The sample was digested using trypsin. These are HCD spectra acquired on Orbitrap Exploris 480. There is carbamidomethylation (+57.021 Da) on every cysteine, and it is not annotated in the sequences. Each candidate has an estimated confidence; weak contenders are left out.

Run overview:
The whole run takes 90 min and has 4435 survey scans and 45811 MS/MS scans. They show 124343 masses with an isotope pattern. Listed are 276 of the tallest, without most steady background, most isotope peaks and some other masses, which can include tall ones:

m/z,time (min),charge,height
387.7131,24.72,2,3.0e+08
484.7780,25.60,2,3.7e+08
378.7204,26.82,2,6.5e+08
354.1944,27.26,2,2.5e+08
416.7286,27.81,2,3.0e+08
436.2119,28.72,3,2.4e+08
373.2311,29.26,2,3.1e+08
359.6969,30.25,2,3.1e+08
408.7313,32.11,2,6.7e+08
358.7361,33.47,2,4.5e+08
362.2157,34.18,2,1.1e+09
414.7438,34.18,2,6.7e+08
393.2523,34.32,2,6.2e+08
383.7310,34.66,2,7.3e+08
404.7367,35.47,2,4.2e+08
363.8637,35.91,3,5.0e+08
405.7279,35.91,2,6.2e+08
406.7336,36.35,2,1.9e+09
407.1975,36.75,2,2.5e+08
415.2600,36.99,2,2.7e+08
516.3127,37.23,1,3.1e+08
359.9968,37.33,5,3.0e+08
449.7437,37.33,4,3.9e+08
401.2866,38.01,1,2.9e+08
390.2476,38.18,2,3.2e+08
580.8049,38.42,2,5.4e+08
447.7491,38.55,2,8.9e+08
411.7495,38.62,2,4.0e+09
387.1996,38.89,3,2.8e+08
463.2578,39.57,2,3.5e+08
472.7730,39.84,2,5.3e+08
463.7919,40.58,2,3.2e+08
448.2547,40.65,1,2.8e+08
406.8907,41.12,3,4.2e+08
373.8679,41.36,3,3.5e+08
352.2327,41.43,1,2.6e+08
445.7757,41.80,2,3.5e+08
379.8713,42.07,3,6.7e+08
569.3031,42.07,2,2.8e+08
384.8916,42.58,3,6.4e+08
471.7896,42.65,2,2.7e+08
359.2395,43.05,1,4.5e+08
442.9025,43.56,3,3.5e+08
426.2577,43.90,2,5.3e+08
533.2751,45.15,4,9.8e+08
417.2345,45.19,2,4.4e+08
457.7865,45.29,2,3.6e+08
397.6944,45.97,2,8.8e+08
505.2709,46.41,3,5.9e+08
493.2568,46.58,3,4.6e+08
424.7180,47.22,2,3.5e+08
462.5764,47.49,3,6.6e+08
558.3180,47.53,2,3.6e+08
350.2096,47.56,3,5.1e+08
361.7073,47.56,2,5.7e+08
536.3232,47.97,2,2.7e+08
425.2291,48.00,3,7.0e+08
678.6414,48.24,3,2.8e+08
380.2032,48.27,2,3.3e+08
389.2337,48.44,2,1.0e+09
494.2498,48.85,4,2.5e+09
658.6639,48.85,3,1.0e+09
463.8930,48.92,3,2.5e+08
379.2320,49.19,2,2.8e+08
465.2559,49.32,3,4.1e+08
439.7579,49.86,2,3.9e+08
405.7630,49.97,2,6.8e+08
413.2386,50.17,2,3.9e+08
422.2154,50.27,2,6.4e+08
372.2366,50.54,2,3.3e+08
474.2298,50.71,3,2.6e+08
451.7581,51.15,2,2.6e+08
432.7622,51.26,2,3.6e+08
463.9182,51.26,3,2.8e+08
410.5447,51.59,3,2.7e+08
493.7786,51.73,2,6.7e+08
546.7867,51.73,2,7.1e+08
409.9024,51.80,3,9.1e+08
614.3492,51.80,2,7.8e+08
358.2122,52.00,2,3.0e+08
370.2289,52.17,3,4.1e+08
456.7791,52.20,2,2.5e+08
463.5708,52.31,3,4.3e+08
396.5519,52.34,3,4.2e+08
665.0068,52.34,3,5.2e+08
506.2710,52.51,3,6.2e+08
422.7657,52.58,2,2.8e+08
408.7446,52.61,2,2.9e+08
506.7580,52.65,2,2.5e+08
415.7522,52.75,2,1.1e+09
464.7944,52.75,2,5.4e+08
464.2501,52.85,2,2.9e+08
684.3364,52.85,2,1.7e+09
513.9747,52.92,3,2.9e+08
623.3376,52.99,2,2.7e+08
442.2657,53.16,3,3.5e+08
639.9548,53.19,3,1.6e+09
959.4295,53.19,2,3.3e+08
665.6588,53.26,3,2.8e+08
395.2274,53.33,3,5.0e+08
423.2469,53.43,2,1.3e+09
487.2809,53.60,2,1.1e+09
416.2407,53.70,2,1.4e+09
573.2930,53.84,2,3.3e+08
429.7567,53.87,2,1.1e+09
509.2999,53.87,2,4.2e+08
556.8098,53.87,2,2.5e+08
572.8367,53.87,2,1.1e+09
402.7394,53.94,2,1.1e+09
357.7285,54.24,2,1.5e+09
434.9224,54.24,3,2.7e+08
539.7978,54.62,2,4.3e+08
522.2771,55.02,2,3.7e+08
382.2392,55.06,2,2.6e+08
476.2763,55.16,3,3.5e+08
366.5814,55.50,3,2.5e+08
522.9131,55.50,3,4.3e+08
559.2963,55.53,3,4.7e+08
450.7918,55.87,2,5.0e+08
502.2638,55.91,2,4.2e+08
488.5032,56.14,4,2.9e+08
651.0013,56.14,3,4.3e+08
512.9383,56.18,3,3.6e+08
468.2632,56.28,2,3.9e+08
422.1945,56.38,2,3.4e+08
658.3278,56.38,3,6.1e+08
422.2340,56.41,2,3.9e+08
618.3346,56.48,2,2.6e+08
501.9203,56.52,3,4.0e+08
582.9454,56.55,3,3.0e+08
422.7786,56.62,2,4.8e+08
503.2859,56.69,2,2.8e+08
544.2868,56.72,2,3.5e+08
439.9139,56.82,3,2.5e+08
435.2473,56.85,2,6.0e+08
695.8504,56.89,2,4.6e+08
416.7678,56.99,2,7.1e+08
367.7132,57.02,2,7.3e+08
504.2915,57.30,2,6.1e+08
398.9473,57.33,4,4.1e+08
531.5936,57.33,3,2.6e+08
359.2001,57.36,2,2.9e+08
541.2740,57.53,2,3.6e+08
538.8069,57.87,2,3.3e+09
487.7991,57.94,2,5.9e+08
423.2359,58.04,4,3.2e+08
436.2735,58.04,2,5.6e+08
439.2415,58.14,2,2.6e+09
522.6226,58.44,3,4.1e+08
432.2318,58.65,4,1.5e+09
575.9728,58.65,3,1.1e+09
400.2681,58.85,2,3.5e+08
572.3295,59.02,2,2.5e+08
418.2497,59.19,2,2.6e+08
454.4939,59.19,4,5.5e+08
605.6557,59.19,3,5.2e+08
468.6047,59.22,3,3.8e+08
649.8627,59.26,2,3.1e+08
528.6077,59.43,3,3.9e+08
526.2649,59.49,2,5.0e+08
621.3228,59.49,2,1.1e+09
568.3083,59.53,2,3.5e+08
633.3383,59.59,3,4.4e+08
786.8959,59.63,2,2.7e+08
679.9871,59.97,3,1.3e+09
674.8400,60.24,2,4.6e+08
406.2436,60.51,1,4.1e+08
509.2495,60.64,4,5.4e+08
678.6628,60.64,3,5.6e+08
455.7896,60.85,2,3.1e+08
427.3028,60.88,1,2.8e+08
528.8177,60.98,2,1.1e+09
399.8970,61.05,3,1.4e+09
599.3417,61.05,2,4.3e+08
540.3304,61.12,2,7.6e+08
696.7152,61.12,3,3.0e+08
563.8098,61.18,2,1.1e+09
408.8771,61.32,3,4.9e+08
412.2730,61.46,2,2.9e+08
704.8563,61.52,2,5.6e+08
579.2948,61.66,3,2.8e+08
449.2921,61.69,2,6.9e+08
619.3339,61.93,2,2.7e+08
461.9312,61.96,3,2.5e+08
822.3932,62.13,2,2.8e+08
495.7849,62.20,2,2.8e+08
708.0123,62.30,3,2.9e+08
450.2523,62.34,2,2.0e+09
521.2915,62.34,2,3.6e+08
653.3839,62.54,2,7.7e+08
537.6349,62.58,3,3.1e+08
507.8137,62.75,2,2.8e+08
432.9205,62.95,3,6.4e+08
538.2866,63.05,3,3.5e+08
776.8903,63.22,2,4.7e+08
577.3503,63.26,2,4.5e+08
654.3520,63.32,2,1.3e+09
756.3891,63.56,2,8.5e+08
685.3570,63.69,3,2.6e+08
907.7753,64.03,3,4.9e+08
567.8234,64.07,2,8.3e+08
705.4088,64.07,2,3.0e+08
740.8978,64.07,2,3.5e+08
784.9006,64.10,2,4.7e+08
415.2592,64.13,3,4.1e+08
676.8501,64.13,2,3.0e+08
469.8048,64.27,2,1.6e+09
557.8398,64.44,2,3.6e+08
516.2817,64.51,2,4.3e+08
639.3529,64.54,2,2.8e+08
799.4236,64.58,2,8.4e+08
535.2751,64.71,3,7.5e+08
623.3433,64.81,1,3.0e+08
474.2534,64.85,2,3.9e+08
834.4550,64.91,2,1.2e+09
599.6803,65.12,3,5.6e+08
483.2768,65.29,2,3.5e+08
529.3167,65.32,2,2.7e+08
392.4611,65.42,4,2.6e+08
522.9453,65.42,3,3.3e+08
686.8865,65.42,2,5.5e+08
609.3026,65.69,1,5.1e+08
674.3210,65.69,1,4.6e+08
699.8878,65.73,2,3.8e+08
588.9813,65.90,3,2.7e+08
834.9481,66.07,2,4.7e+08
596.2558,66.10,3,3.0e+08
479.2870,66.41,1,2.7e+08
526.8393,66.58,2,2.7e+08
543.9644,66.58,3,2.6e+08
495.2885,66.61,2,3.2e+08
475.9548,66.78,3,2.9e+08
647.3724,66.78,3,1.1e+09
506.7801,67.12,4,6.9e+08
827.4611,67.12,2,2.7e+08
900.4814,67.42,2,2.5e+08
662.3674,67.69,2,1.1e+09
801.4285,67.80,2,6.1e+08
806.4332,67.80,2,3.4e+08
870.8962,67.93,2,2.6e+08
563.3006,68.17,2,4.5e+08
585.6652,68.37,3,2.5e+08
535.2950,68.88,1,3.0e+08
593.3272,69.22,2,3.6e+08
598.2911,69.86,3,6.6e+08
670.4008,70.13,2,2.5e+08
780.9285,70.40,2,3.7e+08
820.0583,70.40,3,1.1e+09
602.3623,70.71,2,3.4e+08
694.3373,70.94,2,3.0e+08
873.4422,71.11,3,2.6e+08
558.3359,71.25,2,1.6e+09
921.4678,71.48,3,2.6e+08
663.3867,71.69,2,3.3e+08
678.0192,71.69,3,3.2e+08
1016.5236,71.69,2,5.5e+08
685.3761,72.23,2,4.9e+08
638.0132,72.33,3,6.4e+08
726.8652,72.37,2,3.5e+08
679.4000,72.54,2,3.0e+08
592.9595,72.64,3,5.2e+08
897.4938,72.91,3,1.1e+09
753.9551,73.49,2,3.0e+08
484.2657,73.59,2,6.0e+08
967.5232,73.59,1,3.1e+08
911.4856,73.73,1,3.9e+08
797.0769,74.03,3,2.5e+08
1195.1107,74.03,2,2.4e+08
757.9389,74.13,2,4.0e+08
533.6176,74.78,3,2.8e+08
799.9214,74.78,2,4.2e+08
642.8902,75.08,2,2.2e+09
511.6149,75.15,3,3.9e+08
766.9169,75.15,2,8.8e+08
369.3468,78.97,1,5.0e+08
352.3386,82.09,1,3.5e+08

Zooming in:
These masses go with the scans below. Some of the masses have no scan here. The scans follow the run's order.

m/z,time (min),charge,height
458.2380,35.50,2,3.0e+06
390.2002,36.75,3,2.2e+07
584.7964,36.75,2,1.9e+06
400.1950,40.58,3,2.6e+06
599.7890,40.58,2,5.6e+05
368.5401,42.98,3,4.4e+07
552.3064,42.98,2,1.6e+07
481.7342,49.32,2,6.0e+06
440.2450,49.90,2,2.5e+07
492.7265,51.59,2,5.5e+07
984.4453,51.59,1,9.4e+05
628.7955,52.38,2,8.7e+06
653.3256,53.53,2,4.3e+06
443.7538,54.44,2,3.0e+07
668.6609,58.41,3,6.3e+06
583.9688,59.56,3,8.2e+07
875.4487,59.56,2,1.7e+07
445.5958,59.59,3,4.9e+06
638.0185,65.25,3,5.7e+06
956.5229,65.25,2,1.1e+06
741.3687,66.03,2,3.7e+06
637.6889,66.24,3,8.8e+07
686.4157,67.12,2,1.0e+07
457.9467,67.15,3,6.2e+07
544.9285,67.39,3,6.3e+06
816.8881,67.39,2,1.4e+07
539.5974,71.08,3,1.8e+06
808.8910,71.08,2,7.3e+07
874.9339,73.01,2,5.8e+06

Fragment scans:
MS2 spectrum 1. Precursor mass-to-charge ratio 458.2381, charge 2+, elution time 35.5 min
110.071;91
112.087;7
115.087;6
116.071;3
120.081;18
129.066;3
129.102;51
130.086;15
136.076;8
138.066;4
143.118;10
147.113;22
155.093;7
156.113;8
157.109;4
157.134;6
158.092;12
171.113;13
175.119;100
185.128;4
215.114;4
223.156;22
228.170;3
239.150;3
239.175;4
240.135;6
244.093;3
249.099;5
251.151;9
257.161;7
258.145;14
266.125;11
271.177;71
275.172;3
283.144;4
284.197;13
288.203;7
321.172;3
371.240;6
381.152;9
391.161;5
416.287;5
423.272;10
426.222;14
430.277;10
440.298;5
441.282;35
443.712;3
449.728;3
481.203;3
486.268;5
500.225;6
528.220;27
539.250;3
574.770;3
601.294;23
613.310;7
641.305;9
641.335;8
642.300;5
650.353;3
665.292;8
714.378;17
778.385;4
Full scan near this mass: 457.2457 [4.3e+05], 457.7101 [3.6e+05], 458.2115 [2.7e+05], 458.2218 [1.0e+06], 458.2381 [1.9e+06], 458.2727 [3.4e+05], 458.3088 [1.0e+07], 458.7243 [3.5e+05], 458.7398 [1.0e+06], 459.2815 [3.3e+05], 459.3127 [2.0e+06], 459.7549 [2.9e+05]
Putative peptide: HQDFIQK
Assignment confidence: 0.95
Labelled peaks: H immonium 110.071, F immonium 120.081, y1-H2O 129.102, y1-NH3 130.086, y1 147.113, b2-NH3 249.099, y2-H2O 257.161, y2-NH3 258.145, b2 266.125, y2 275.172, b3 381.152, int. QDF 391.161, precursor-NH3^2 449.728, a4 500.225, b4 528.220, a5 613.310, b5 641.305, y5 650.353

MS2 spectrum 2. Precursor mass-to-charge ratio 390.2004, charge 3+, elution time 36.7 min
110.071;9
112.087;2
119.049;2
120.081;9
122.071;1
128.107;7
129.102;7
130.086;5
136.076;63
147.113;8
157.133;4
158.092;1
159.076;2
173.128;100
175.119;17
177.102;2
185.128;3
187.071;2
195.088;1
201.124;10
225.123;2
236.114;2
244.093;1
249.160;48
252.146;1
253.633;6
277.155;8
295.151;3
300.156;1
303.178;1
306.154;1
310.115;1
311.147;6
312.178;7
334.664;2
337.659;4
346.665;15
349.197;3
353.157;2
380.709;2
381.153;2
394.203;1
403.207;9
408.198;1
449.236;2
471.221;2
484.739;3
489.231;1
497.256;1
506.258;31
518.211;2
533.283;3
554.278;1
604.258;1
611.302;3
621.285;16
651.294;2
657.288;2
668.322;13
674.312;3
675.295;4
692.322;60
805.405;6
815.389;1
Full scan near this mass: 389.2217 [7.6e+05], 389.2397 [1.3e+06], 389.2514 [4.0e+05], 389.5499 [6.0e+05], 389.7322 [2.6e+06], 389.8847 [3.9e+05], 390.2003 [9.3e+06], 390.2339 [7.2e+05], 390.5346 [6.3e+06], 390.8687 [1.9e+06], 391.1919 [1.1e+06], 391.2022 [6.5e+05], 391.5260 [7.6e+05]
Putative peptide: SIYIADGHHR
Assignment confidence: 0.99
Labelled peaks: H immonium 110.071, R-NH3 immonium 112.087, Y immonium 136.076, int. IA-CO 157.133, y1-NH3 158.092, int. AD-CO 159.076, a2 173.128, y1 175.119, int. IA 185.128, int. AD 187.071, int. GH 195.088, b2 201.124, y3^2 225.123, int. ADG 244.093, int. IY-CO 249.160, y4^2 253.633, int. IY 277.155, y2-NH3 295.151, int. IAD 300.156, int. DGH 310.115, y5^2 311.147, y2 312.178, y6-H2O^2 337.659, y6^2 346.665, int. ADGH 381.153, y7-H2O^2 394.203, y7^2 403.207, y3 449.236, y8^2 484.739, y4-NH3 489.231, y4 506.258, y5-NH3 604.258, y5 621.285, y6-H2O 674.312, y6-NH3 675.295, y6 692.322, y7 805.405

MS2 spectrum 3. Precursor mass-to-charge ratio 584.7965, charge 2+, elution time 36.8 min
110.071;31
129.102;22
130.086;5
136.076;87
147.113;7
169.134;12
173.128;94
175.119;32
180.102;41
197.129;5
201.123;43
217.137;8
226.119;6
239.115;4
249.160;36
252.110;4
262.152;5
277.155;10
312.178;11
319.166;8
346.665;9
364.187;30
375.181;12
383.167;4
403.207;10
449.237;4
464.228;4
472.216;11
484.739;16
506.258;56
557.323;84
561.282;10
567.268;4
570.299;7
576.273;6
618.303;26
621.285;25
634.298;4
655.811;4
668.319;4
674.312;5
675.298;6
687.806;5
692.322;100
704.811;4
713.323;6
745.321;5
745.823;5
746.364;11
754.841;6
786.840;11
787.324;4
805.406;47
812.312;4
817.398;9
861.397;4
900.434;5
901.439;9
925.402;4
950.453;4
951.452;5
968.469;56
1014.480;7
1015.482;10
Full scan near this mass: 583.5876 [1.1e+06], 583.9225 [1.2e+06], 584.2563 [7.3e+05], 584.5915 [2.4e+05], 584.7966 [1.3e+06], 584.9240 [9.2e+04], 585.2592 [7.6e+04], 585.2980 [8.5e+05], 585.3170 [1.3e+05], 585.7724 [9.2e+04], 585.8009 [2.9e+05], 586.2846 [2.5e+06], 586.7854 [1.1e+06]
Same neutral mass as scan 2, at another charge and at about the same time. Recurring here: that scan's y3, y4, y5, y6, y6^2, y7, y7^2 and y8^2.
Putative peptide: SIYIADGHHR
Assignment confidence: 0.99
Labelled peaks: H immonium 110.071, Y immonium 136.076, a2 173.128, y1 175.119, b2 201.123, int. IY-CO 249.160, int. IY 277.155, y2 312.178, y6^2 346.665, b3 364.187, y7^2 403.207, y3 449.237, y8^2 484.739, y4 506.258, y5 621.285, y6-H2O 674.312, y6-NH3 675.298, y6 692.322, y7 805.406, y8-H2O 950.453, y8-NH3 951.452, y8 968.469

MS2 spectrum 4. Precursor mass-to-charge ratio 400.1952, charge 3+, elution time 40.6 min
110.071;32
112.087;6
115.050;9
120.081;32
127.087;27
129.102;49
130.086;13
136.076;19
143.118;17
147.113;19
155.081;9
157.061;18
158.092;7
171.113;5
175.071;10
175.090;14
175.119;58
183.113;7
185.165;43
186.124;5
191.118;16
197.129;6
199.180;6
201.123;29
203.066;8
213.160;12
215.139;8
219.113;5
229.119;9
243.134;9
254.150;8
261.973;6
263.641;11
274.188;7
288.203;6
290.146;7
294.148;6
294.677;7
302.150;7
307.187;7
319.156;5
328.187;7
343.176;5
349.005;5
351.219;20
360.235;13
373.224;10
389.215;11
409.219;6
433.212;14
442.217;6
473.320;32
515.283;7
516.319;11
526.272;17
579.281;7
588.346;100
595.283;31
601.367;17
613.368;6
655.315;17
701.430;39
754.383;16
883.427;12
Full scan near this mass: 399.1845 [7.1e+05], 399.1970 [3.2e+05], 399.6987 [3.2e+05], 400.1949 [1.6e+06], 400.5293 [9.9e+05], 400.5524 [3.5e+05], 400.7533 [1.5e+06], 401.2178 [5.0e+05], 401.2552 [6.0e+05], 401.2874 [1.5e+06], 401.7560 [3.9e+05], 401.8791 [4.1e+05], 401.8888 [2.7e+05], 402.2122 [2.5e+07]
Putative peptide: SDIEVEHVDR
Assignment confidence: 0.99
Labelled peaks: H immonium 110.071, R-NH3 immonium 112.087, y1-NH3 158.092, a2 175.071, y1 175.119, b2 203.066, y4^2 263.641, y2 290.146, y5-H2O^2 319.156, y3 389.215, y7-H2O^2 433.212, y7^2 442.217, y4 526.272, y5 655.315, y6 754.383, y7 883.427

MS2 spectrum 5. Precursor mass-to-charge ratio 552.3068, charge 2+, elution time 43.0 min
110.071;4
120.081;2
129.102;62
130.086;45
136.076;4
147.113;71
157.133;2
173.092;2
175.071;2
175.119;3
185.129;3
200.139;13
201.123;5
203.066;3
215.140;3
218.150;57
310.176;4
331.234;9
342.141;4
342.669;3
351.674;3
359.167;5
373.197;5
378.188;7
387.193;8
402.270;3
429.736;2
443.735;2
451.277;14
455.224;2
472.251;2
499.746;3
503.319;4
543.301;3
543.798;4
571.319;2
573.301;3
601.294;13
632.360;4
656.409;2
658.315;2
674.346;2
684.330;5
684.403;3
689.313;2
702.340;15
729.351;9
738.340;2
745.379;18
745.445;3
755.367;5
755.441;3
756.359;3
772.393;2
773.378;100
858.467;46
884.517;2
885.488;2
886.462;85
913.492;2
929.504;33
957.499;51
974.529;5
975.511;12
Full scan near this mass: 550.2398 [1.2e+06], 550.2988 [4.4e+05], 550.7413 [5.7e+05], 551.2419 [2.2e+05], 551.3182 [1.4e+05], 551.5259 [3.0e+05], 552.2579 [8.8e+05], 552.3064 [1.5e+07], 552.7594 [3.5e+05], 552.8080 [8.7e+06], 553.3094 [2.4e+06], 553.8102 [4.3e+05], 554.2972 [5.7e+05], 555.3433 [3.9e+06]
Putative peptide: SDRLETALAK
Assignment confidence: 0.99
Labelled peaks: y1-H2O 129.102, y1-NH3 130.086, y1 147.113, int. AL-CO 157.133, int. TA 173.092, a2 175.071, int. AL 185.129, y2-H2O 200.139, y2-NH3 201.123, b2 203.066, y2 218.150, y3 331.234, b3-NH3 342.141, b6-H2O^2 342.669, b6^2 351.674, b3 359.167, b7-H2O^2 378.188, b7^2 387.193, y4 402.270, b8^2 443.735, y8^2 451.277, b4-NH3 455.224, b4 472.251, y5 503.319, precursor-H2O^2 543.301, precursor-NH3^2 543.798, a5 573.301, b5 601.294, y6 632.360, a6 674.346, b6-H2O 684.330, b6 702.340, a7 745.379, y7 745.445, b7-H2O 755.367, b7-NH3 756.359, b7 773.378, a8 858.467, y8-NH3 884.517, b8 886.462, a9 929.504, b9 957.499

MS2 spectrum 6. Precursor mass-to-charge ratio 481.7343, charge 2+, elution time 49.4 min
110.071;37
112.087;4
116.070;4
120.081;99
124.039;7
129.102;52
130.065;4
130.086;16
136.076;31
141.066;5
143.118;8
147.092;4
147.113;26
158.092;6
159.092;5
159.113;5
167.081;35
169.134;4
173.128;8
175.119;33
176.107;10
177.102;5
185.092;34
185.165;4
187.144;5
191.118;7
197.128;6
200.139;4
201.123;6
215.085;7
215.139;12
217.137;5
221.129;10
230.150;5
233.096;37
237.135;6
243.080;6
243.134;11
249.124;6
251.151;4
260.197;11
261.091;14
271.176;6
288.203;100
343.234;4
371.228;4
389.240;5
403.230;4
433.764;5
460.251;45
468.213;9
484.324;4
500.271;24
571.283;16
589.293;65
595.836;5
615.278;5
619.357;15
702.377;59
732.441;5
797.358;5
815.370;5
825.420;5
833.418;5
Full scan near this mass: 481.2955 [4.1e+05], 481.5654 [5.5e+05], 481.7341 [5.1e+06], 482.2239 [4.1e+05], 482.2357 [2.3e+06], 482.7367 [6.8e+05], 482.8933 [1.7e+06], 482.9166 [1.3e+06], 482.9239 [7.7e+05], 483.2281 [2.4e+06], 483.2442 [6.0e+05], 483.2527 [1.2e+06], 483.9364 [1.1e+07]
Putative peptide: EMLEGDLR
Assignment confidence: 0.99
Labelled peaks: R-NH3 immonium 112.087, y1-NH3 158.092, y1 175.119, a2 233.096, b2-H2O 243.080, b2 261.091, y2-NH3 271.176, y2 288.203, y3 403.230, y4 460.251, y5-H2O 571.283, y5 589.293, y6 702.377, y7 833.418

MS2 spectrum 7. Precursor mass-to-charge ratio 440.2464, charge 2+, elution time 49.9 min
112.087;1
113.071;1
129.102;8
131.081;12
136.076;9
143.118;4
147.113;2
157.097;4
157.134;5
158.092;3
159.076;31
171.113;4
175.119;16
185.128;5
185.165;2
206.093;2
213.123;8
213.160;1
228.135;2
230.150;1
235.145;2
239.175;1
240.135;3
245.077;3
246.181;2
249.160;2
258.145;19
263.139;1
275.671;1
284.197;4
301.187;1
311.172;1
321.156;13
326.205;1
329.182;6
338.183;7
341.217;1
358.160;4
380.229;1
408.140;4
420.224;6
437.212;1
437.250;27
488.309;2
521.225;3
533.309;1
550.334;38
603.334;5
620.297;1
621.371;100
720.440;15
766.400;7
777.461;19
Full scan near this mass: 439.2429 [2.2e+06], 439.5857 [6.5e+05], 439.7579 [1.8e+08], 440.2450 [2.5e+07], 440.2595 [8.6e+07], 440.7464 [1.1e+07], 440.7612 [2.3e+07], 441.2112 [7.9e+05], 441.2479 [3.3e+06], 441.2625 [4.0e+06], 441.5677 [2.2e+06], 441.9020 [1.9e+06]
Putative peptide: IYDELVK
Assignment confidence: 0.90
Labelled peaks: y1-H2O 129.102, Y immonium 136.076, y1 147.113, y2 246.181, a2 249.160, y4 488.309, b4 521.225, y5 603.334, y6 766.400
Apparently also in the isolation window: TGVAIVYR (2+), giving b2 159.076, y1 175.119, b3 258.145, b4 329.182, y2 338.183, y3 437.250, y4 550.334, y5 621.371, y6 720.440, y7 777.461

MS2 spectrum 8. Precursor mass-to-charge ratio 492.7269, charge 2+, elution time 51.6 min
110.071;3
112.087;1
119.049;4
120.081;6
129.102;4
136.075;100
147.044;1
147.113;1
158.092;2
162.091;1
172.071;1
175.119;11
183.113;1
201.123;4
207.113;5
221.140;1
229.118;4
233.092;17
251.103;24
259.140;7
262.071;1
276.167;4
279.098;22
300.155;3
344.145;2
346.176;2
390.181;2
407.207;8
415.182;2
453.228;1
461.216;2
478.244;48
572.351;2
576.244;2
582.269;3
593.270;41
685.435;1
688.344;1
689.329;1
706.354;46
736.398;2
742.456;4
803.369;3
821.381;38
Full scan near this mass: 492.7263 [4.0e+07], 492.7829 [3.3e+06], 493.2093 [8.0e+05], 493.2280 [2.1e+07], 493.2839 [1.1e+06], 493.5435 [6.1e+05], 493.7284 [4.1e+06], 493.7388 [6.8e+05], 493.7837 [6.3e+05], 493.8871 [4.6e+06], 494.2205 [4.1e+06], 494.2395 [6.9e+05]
Putative peptide: YN(deam)LDAMTR
Assignment confidence: 0.99
Labelled peaks: R-NH3 immonium 112.087, Y immonium 136.075, y1-NH3 158.092, y1 175.119, int. N(deam)L-CO 201.123, int. N(deam)L 229.118, a2 251.103, y2-NH3 259.140, b2-NH3 262.071, y2 276.167, b2 279.098, int. LDA 300.155, int. N(deam)LD 344.145, y3-NH3 390.181, y3 407.207, int. N(deam)LDA 415.182, y4-NH3 461.216, y4 478.244, y5-NH3 576.244, y5 593.270, y6-H2O 688.344, y6-NH3 689.329, y6 706.354, y7-H2O 803.369, y7 821.381

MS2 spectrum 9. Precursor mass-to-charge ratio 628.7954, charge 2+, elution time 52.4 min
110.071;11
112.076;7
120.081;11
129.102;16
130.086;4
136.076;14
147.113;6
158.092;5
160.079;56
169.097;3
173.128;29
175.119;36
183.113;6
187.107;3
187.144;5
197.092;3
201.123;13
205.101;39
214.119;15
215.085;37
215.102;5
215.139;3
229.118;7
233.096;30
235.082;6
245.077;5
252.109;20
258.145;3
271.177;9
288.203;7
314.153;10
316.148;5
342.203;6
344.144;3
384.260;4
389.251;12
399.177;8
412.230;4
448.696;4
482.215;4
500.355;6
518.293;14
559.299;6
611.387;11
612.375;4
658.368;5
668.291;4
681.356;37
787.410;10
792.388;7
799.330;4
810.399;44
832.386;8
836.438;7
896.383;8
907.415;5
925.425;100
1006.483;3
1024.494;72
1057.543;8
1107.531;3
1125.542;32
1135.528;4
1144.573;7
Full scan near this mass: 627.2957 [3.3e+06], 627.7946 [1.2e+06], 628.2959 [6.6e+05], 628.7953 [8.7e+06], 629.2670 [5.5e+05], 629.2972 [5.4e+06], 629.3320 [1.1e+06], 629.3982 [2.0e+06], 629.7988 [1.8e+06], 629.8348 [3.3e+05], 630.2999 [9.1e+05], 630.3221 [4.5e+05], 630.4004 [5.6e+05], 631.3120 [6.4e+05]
Putative peptide: MTVDEYETIR
Assignment confidence: 0.99
Labelled peaks: Y immonium 136.076, y1-NH3 158.092, int. TV-CO 173.128, y1 175.119, int. TV-H2O 183.113, int. VD-CO 187.107, int. TI-CO 187.144, int. TV 201.123, a2 205.101, b2-H2O 215.085, int. VD 215.102, int. TI 215.139, b2 233.096, int. DE 245.077, y2-NH3 271.177, y2 288.203, b3-H2O 314.153, int. TVD 316.148, int. VDE 344.144, y3 389.251, y4 518.293, y5 681.356, y6-H2O 792.388, y6 810.399, y7-H2O 907.415, y7 925.425, y8-H2O 1006.483, y8 1024.494, y9-H2O 1107.531, y9 1125.542

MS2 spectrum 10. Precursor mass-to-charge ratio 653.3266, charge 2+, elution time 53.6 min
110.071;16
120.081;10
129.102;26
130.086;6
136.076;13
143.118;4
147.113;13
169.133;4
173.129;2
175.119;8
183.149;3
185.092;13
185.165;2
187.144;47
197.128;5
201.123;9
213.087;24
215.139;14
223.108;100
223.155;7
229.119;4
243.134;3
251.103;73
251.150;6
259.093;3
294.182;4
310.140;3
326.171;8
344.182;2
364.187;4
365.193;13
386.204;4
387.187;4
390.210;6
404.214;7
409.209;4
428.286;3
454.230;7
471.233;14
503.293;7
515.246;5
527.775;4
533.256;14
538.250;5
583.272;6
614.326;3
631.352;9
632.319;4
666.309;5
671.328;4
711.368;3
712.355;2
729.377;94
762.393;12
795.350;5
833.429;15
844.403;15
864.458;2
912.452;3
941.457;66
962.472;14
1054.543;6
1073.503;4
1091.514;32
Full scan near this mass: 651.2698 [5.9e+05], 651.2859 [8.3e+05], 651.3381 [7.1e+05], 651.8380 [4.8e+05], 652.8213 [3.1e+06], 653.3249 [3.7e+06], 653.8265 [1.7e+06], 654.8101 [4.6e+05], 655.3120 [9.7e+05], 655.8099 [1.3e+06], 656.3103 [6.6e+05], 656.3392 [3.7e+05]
Putative peptide: TIEEAMQLTNR
Assignment confidence: 0.99
Labelled peaks: y1 175.119, a2 187.144, b2-H2O 197.128, b2 215.139, b3-H2O 326.171, b3 344.182, y3 390.210, y4 503.293, y5-NH3 614.326, y5 631.352, y6 762.393, y7 833.429, y8 962.472, y9-H2O 1073.503, y9 1091.514
Apparently also in the isolation window: SYLPDPVEQEK (2+), giving y1 147.113, b2 251.103, b3 364.187, y3 404.214, y4 533.256, y6 729.377, y7 844.403, y8 941.457, y9 1054.543

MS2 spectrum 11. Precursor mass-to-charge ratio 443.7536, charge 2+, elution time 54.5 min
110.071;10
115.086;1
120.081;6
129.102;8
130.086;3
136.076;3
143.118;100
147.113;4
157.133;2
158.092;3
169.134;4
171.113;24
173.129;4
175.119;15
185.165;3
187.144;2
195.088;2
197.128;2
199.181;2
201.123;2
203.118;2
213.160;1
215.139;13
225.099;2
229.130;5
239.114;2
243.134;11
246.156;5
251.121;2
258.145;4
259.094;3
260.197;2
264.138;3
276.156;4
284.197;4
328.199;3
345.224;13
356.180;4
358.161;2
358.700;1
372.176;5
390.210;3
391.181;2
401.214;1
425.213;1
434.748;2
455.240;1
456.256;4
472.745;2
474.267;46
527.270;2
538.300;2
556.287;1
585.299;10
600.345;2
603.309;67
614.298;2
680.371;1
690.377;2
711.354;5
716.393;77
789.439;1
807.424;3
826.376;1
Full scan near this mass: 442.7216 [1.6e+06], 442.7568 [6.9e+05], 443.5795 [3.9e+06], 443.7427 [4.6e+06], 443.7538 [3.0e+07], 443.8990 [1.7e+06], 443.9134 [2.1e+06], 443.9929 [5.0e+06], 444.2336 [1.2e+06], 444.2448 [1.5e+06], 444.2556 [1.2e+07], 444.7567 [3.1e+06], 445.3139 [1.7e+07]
Putative peptide: GILEEVAR
Assignment confidence: 0.99
Labelled peaks: a2 143.118, y1-NH3 158.092, b2 171.113, y1 175.119, int. LE-CO 215.139, y2-NH3 229.130, int. LE 243.134, y2 246.156, int. EE 259.094, b3 284.197, y3-NH3 328.199, y3 345.224, int. EEV 358.161, y6^2 358.700, int. LEE 372.176, precursor-H2O^2 434.748, y4-H2O 456.256, y4 474.267, y5-H2O 585.299, y5 603.309, y6 716.393

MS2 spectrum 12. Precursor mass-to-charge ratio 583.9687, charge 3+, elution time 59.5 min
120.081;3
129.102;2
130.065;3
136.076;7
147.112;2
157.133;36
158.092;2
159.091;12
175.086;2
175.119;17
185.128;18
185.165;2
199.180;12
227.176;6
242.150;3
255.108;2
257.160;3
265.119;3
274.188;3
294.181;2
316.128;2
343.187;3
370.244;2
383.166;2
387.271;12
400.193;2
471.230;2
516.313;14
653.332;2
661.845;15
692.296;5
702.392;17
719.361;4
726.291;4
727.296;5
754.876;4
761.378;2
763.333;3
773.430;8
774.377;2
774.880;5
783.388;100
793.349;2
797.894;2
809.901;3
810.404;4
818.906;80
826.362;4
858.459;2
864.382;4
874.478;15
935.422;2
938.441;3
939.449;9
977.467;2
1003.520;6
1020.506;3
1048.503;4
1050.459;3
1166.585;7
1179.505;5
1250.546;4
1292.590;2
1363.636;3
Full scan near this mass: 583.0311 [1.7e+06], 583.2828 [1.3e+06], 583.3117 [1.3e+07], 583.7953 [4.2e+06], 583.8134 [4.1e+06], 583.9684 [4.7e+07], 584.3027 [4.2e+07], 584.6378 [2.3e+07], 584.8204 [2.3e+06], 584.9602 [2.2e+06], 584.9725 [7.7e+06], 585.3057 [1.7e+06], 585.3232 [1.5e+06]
Putative peptide: LAGADRYETAWEIVR
Assignment confidence: 0.99
Labelled peaks: Y immonium 136.076, a2 157.133, y1-NH3 158.092, W immonium 159.091, y1 175.119, b2 185.128, b3 242.150, y2-NH3 257.160, y2 274.188, int. WE 316.128, y5-NH3^2 343.187, y3-NH3 370.244, y3 387.271, int. GADR 400.193, y4 516.313, y10-NH3^2 653.332, y10^2 661.845, y5 702.392, y11^2 719.361, y12^2 754.876, y6 773.430, y13-H2O^2 774.377, y13-NH3^2 774.880, y13^2 783.388, y14-H2O^2 809.901, y14-H2O^2 iso1 810.404, y14^2 818.906, y7 874.478, b9 977.467, y8 1003.520, a10 1020.506, b10 1048.503, y9 1166.585, b12 1363.636

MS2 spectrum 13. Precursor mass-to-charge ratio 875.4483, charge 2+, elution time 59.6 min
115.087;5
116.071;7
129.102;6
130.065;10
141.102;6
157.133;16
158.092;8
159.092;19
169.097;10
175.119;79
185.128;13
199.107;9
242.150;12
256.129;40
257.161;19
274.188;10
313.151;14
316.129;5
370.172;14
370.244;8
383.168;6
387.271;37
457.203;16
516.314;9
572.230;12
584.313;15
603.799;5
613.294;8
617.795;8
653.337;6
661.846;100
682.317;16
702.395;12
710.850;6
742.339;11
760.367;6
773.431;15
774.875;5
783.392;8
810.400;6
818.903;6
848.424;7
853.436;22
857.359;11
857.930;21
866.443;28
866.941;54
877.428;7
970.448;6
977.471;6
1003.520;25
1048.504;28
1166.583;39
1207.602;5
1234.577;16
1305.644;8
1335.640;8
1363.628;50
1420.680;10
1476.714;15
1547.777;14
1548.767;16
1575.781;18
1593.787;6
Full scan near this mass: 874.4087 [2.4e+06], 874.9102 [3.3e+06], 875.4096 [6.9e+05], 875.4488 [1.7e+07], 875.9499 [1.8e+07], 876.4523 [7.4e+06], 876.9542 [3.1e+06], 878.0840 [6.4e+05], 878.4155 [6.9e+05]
The same neutral mass as scan 12, in a different charge state and at about the same time. Shared peaks include that scan's y4, y5, y6, y8, y9, y10^2, y13^2 and y14^2.
Putative peptide: LAGADRYETAWEIVR
Assignment confidence: 0.98
Labelled peaks: a2 157.133, y1-NH3 158.092, W immonium 159.092, y1 175.119, b2 185.128, b3 242.150, y2-NH3 257.161, y2 274.188, int. WE 316.129, y3-NH3 370.244, y3 387.271, y4 516.314, b6 584.313, b11^2 617.795, y10-NH3^2 653.337, y10^2 661.846, b12^2 682.317, y5 702.395, y11-NH3^2 710.850, y6 773.431, y13-NH3^2 774.875, y13^2 783.392, y14-NH3^2 810.400, y14^2 818.903, precursor-H2O^2 866.443, precursor-NH3^2 866.941, b9 977.471, y8 1003.520, b10 1048.504, y9 1166.583, b11 1234.577, a12 1335.640, b12 1363.628, y11-NH3 1420.680, b13 1476.714, a14 1547.777, a14 iso1 1548.767, b14 1575.781

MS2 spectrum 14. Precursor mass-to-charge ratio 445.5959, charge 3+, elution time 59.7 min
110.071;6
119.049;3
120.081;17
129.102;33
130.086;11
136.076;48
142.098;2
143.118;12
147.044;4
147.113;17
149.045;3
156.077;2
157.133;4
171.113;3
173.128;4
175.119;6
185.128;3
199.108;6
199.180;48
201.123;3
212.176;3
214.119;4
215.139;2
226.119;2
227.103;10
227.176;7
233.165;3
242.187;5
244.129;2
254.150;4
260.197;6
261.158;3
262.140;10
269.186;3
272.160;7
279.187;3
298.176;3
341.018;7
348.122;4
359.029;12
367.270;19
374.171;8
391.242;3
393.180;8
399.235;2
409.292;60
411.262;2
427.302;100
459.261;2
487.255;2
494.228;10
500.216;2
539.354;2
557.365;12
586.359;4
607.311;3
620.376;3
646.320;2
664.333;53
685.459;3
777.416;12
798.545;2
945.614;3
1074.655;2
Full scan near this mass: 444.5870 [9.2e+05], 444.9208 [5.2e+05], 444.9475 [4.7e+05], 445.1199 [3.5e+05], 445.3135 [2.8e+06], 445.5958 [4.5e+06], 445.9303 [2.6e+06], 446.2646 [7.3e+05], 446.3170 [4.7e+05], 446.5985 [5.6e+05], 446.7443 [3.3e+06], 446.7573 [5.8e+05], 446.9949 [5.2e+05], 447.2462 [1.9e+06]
Putative peptide: YPEFLKPSIIK
Assignment confidence: 0.99
Labelled peaks: F immonium 120.081, y1-H2O 129.102, y1-NH3 130.086, Y immonium 136.076, y1 147.113, y2-H2O 242.187, y2 260.197, y5^2 279.187, y10^3 391.242, y5-H2O 539.354, y5 557.365, y10^2 586.359, y6 685.459, y7 798.545, y8 945.614, y9 1074.655

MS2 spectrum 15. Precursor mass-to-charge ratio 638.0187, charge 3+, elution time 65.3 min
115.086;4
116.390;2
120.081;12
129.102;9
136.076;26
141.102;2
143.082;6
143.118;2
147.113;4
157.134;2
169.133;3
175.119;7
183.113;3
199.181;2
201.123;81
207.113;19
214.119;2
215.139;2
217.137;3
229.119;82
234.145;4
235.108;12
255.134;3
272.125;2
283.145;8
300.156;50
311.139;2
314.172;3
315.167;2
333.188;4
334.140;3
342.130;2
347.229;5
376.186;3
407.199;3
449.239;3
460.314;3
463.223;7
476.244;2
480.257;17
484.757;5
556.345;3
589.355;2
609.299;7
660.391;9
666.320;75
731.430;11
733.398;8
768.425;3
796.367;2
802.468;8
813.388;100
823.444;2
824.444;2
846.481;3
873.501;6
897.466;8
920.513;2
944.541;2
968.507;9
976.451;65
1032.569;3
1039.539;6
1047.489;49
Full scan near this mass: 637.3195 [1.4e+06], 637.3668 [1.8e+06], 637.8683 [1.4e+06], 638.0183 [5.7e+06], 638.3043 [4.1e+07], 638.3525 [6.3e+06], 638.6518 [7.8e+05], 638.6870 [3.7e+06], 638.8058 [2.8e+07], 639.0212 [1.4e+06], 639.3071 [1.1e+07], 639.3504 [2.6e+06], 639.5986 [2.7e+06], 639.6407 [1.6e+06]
Putative peptide: KLVNTPDEAAAAAAEILSK
Assignment confidence: 0.90
Labelled peaks: y1-H2O 129.102, y1 147.113, y2 234.145, y3 347.229, b8^2 449.239, y4 460.314, b9-NH3^2 476.244, b9^2 484.757, b5 556.345, y5 589.355, y6 660.391, y7 731.430, b7 768.425, y8 802.468, y9 873.501, b8 897.466, y10 944.541, b9 968.507, b10 1039.539

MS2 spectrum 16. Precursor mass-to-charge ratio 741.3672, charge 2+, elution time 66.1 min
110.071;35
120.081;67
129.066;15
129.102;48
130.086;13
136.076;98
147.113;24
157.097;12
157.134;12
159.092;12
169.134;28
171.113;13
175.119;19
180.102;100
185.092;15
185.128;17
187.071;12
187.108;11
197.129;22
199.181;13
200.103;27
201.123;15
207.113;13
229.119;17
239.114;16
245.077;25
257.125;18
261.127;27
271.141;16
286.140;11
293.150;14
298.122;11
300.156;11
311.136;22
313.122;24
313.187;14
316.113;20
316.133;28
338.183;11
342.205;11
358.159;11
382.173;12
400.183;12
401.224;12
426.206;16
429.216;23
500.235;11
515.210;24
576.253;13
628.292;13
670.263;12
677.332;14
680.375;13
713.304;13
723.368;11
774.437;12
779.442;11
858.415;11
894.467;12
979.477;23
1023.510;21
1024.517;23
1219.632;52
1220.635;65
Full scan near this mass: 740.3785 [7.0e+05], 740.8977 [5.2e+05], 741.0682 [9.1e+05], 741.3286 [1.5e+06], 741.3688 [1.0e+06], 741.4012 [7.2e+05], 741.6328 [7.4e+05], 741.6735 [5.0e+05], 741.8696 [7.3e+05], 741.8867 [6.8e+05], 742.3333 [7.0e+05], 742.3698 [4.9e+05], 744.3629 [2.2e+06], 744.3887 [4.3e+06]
Putative peptide: GAQFVSVEDIMTGK
Assignment confidence: 0.90
Labelled peaks: F immonium 120.081, b2 129.066, y1-H2O 129.102, y1-NH3 130.086, y1 147.113, y2-NH3 187.108, b3-H2O 239.114, b3 257.125, y9 979.477

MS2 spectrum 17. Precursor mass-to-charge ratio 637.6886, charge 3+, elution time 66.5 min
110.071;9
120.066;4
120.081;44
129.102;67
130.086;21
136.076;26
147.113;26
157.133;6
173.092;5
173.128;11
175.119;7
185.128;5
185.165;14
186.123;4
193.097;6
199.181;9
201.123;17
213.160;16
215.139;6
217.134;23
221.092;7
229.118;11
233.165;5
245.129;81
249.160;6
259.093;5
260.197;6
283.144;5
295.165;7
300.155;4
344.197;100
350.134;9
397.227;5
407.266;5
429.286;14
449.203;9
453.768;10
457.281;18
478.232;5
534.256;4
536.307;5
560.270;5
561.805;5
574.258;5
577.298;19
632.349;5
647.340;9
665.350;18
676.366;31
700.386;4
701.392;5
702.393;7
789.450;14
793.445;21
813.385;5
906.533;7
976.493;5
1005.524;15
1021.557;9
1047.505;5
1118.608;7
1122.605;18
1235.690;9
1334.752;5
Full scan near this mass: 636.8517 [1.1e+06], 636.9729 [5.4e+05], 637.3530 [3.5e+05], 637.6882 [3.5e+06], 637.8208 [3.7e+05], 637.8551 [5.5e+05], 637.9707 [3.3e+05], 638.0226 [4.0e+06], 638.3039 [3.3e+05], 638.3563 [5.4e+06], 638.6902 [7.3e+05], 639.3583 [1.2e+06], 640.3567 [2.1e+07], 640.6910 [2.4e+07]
Putative peptide: unidentified

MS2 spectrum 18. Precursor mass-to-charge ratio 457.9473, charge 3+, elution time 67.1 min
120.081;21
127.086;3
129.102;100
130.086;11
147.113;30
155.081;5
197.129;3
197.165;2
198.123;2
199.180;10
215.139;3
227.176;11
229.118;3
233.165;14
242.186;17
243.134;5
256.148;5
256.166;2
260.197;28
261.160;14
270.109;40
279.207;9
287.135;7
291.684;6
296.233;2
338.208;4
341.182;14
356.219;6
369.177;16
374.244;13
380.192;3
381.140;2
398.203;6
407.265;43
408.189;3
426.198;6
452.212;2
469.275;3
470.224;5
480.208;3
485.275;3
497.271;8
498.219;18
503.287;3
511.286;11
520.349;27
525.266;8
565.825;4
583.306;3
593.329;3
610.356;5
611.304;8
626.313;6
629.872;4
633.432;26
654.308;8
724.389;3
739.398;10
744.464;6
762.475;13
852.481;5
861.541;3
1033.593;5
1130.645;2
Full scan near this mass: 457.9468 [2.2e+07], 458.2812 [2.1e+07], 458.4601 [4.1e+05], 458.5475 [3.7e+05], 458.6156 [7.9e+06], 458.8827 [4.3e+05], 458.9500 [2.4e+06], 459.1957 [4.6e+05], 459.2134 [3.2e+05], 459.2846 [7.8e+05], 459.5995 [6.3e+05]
Putative peptide: IKPGDVELIFLK
Assignment confidence: 0.99
Labelled peaks: F immonium 120.081, int. PG-CO 127.086, y1-H2O 129.102, y1-NH3 130.086, y1 147.113, int. PG 155.081, int. LI-CO 199.180, int. EL-CO 215.139, int. LI 227.176, int. VE 229.118, int. IF-CO 233.165, b2 242.186, int. EL 243.134, b5^2 256.148, y2 260.197, int. IF 261.160, int. PGD 270.109, int. ELI-H2O 338.208, int. ELI 356.219, int. PGDV 369.177, int. LIF 374.244, int. KPGD 398.203, y3 407.265, int. PGDVE 498.219, int. ELIF 503.287, b5 511.286, y4 520.349, y10^2 565.825, b6-NH3 593.329, b6 610.356, int. PGDVEL 611.304, y11^2 629.872, y5 633.432, b7 739.398, y6-H2O 744.464, y6 762.475, b8 852.481, y7 861.541, y9 1033.593, y10 1130.645

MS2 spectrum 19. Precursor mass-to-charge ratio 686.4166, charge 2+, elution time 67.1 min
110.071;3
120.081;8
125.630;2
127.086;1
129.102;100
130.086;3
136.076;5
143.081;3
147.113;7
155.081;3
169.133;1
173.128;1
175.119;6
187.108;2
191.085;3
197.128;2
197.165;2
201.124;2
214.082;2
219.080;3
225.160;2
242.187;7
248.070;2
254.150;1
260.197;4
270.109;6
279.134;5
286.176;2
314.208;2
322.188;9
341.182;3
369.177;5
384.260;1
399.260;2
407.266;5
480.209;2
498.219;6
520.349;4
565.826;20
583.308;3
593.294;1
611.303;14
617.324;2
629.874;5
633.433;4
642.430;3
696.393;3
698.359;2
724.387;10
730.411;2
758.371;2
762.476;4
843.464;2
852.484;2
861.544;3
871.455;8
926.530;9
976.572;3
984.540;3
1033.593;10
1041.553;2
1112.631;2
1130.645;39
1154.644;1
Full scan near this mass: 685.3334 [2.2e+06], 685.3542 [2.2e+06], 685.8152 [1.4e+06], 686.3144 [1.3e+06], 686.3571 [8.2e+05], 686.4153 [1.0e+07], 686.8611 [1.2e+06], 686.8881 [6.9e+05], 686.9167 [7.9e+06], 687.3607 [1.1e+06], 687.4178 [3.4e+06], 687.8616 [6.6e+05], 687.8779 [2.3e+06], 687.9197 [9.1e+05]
Same neutral mass as scan 18, at another charge and at about the same time. Recurring here: that scan's y4, y5, y6, y7, y9, y10, y10^2 and y11^2.
Putative peptide: IKPGDVELIFLK
Assignment confidence: 0.99
Labelled peaks: F immonium 120.081, y1-H2O 129.102, y1-NH3 130.086, y1 147.113, b2-NH3 225.160, b2 242.187, y2 260.197, int. PGD 270.109, int. PGDV 369.177, y3 407.266, int. PGDVE 498.219, y4 520.349, y10^2 565.826, int. PGDVEL 611.303, y11^2 629.874, y5 633.433, y6 762.476, b8 852.484, y7 861.544, y8 976.572, y9 1033.593, b10 1112.631, y10 1130.645

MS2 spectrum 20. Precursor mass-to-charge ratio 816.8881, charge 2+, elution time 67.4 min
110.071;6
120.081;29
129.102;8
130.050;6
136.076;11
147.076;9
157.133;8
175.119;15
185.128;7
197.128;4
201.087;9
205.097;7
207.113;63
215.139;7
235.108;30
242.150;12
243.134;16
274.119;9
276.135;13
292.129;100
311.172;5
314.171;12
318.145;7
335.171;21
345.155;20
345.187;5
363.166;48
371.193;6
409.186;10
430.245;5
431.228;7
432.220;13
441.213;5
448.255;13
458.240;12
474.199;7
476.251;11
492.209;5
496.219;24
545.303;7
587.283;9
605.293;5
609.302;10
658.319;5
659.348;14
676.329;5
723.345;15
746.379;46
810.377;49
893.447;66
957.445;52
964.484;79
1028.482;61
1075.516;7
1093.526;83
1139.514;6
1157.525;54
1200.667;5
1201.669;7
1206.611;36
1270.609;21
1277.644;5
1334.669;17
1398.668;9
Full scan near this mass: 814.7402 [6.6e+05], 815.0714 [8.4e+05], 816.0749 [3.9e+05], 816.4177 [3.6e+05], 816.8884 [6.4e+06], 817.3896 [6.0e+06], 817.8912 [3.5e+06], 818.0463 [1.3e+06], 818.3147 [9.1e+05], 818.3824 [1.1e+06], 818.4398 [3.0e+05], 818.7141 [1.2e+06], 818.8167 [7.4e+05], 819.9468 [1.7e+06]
Putative peptide: SFGALEAFSNLSSM(ox)R
Assignment confidence: 0.99
Labelled peaks: F immonium 120.081, int. AL-CO 157.133, y1 175.119, int. AL 185.128, int. EA 201.087, int. FG 205.097, a2 207.113, int. LE-CO 215.139, b2 235.108, int. GAL 242.150, int. LE 243.134, b3-H2O 274.119, int. FGA 276.135, b3 292.129, int. ALE 314.171, a4 335.171, b4-H2O 345.155, y3-CH4SO 345.187, b4 363.166, int. GALE 371.193, y3 409.186, y4-CH4SO 432.220, a5 448.255, b5-H2O 458.240, b5 476.251, y4 496.219, y5-CH4SO 545.303, b6-H2O 587.283, b6 605.293, y5 609.302, b7-H2O 658.319, y6-CH4SO 659.348, b7 676.329, y6 723.345, y7-CH4SO 746.379, y7 810.377, y8-CH4SO 893.447, y8 957.445, y9-CH4SO 964.484, y9 1028.482, y10-CH4SO 1093.526, y10-H2O 1139.514, y10 1157.525, y11-CH4SO 1206.611, y11 1270.609, y12-CH4SO 1277.644, y13-CH4SO 1334.669, y13 1398.668

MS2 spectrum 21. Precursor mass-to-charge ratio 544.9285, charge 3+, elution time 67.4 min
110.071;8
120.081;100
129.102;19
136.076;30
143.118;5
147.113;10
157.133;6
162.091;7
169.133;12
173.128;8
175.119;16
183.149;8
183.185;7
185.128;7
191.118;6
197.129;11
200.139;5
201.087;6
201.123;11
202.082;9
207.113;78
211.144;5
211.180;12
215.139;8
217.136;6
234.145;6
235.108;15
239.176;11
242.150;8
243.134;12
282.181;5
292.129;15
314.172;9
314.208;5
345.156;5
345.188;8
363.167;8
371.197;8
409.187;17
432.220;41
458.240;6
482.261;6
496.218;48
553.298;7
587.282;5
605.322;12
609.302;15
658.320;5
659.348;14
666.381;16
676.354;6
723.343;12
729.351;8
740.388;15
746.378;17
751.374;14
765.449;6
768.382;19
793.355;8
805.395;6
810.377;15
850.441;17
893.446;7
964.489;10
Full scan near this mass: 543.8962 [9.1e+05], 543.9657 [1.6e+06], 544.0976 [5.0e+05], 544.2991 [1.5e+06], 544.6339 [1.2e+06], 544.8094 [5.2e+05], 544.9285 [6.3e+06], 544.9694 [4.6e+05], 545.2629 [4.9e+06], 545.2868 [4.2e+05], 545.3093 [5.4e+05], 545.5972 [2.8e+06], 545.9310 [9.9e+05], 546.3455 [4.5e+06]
Same neutral mass as scan 20, at another charge and at about the same time. Recurring here: scan 20's b3, b4, y1, y3, y4, y5, y6 and y7.
Putative peptide: SFGALEAFSNLSSM(ox)R
Assignment confidence: 0.99
Labelled peaks: F immonium 120.081, int. AL-CO 157.133, int. LS-CO 173.128, y1 175.119, int. AL 185.128, int. EA 201.087, int. LS 201.123, int. SN 202.082, a2 207.113, int. LE-CO 215.139, b2 235.108, int. GAL 242.150, int. LE 243.134, b3 292.129, int. ALE 314.172, b4-H2O 345.156, y3-CH4SO 345.188, b4 363.167, y3 409.187, y4-CH4SO 432.220, b5-H2O 458.240, y4 496.218, b6-H2O 587.282, y5 609.302, b7-H2O 658.320, y6-CH4SO 659.348, y6 723.343, y7-CH4SO 746.378, y7-NH3 793.355, b8-H2O 805.395, y7 810.377, y8-CH4SO 893.446, y9-CH4SO 964.489
Apparently also in the isolation window: FRPFGYPVIAFTSK (3+), giving y1 147.113, y2 234.145, y4 482.261, y5 553.298, b5 605.322, y6 666.381, y7 765.449, b6 768.382

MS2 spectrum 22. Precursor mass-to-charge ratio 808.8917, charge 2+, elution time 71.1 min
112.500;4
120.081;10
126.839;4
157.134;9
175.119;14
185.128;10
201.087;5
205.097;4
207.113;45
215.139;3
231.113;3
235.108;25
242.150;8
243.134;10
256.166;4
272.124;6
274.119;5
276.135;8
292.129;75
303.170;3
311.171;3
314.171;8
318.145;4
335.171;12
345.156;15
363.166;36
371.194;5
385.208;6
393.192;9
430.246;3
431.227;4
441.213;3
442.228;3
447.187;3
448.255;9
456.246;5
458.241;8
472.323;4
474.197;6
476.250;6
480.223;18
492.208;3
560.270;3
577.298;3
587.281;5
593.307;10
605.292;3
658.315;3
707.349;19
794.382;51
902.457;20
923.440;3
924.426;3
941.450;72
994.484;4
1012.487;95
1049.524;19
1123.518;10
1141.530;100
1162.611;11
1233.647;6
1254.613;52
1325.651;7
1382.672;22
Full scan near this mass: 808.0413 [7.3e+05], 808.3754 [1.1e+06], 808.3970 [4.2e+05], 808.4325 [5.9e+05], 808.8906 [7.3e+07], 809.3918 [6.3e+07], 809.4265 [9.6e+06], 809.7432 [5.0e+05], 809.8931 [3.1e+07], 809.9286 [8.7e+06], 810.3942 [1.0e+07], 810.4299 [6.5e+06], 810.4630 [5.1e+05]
Against scan 20, the neutral mass is about 15.99 Da lighter. Shared peaks include scan 20's b2, b3, b4, b5, b6 and y1. Shifted by that mass: scan 20's y3 to 393.192, y4 to 480.223, y5 to 593.307, y6 to 707.349, y7 to 794.382.
Putative peptide: SFGALEAFSNLSSMR
Assignment confidence: 0.99
Labelled peaks: F immonium 120.081, y1 175.119, int. EA 201.087, int. FG 205.097, a2 207.113, int. LE-CO 215.139, b2 235.108, int. GAL 242.150, int. LE 243.134, b3-H2O 274.119, int. FGA 276.135, b3 292.129, int. ALE 314.171, a4 335.171, b4-H2O 345.156, b4 363.166, int. GALE 371.194, y3 393.192, a5 448.255, b5-H2O 458.241, b5 476.250, y4 480.223, a6 577.298, b6-H2O 587.281, y5 593.307, b6 605.292, b7-H2O 658.315, y6 707.349, y7 794.382, y8-H2O 923.440, y8-NH3 924.426, y8 941.450, y9-H2O 994.484, y9 1012.487, y10-H2O 1123.518, y10 1141.530, y11 1254.613, y12 1325.651, y13 1382.672
Apparently also in the isolation window: ALAEALFGEEDALIR (2+), giving b2 185.128, b3 256.166, b4 385.208, b5 456.246, y4 472.323, b9 902.457, y9 1049.524, y10 1162.611, y11 1233.647

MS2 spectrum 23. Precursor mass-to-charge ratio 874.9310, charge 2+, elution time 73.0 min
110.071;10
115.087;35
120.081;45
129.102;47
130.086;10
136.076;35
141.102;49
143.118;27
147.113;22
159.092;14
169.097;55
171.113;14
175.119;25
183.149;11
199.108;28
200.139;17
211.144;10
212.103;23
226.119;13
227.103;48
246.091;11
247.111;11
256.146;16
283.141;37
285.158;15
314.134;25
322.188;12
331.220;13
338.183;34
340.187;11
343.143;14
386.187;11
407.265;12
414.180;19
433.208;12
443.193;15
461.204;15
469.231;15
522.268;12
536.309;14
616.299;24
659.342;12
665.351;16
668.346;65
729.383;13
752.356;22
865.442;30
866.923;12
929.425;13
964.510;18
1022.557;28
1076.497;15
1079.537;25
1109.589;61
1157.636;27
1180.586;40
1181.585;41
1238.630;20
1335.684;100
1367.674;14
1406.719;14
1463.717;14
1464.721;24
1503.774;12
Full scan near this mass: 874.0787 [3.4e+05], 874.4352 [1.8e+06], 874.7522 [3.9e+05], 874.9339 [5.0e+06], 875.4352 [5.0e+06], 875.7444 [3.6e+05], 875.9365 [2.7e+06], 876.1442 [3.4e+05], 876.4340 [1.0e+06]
Putative peptide: GGMPAPESFPIEEFIK
Assignment confidence: 0.99
Labelled peaks: F immonium 120.081, y1-H2O 129.102, y1-NH3 130.086, y1 147.113, b3 246.091, int. PES 314.134, int. PIE 340.187, b4 343.143, a5 386.187, y3 407.265, b5 414.180, int. PESF 461.204, int. PIEE 469.231, y4 536.309, int. PIEEF 616.299, y11-H2O^2 659.342, y5 665.351, y11^2 668.346, int. PIEEFI 729.383, y8 1022.557, y9 1109.589, y10 1238.630, y11 1335.684, y12 1406.719, y13 1503.774

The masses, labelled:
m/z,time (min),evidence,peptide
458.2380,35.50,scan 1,HQDFIQK
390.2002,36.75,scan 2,SIYIADGHHR
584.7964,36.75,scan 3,SIYIADGHHR
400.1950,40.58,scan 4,SDIEVEHVDR
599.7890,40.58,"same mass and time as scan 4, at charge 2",SDIEVEHVDR
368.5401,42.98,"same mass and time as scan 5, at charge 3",SDRLETALAK
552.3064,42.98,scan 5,SDRLETALAK
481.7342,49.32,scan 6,EMLEGDLR
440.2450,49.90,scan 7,IYDELVK
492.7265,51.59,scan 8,YN(deam)LDAMTR
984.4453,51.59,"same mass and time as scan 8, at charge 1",YN(deam)LDAMTR
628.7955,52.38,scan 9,MTVDEYETIR
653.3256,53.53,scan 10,TIEEAMQLTNR
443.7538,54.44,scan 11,GILEEVAR
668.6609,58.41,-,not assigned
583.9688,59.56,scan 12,LAGADRYETAWEIVR
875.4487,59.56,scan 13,LAGADRYETAWEIVR
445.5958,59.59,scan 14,YPEFLKPSIIK
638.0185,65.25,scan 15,KLVNTPDEAAAAAAEILSK
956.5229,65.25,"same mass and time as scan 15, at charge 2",KLVNTPDEAAAAAAEILSK
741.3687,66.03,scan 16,GAQFVSVEDIMTGK
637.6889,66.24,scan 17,not assigned
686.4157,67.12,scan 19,IKPGDVELIFLK
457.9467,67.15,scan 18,IKPGDVELIFLK
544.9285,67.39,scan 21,SFGALEAFSNLSSM(ox)R
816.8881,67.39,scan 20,SFGALEAFSNLSSM(ox)R
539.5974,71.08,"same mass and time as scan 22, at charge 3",SFGALEAFSNLSSMR
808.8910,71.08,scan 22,SFGALEAFSNLSSMR
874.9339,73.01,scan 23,GGMPAPESFPIEEFIK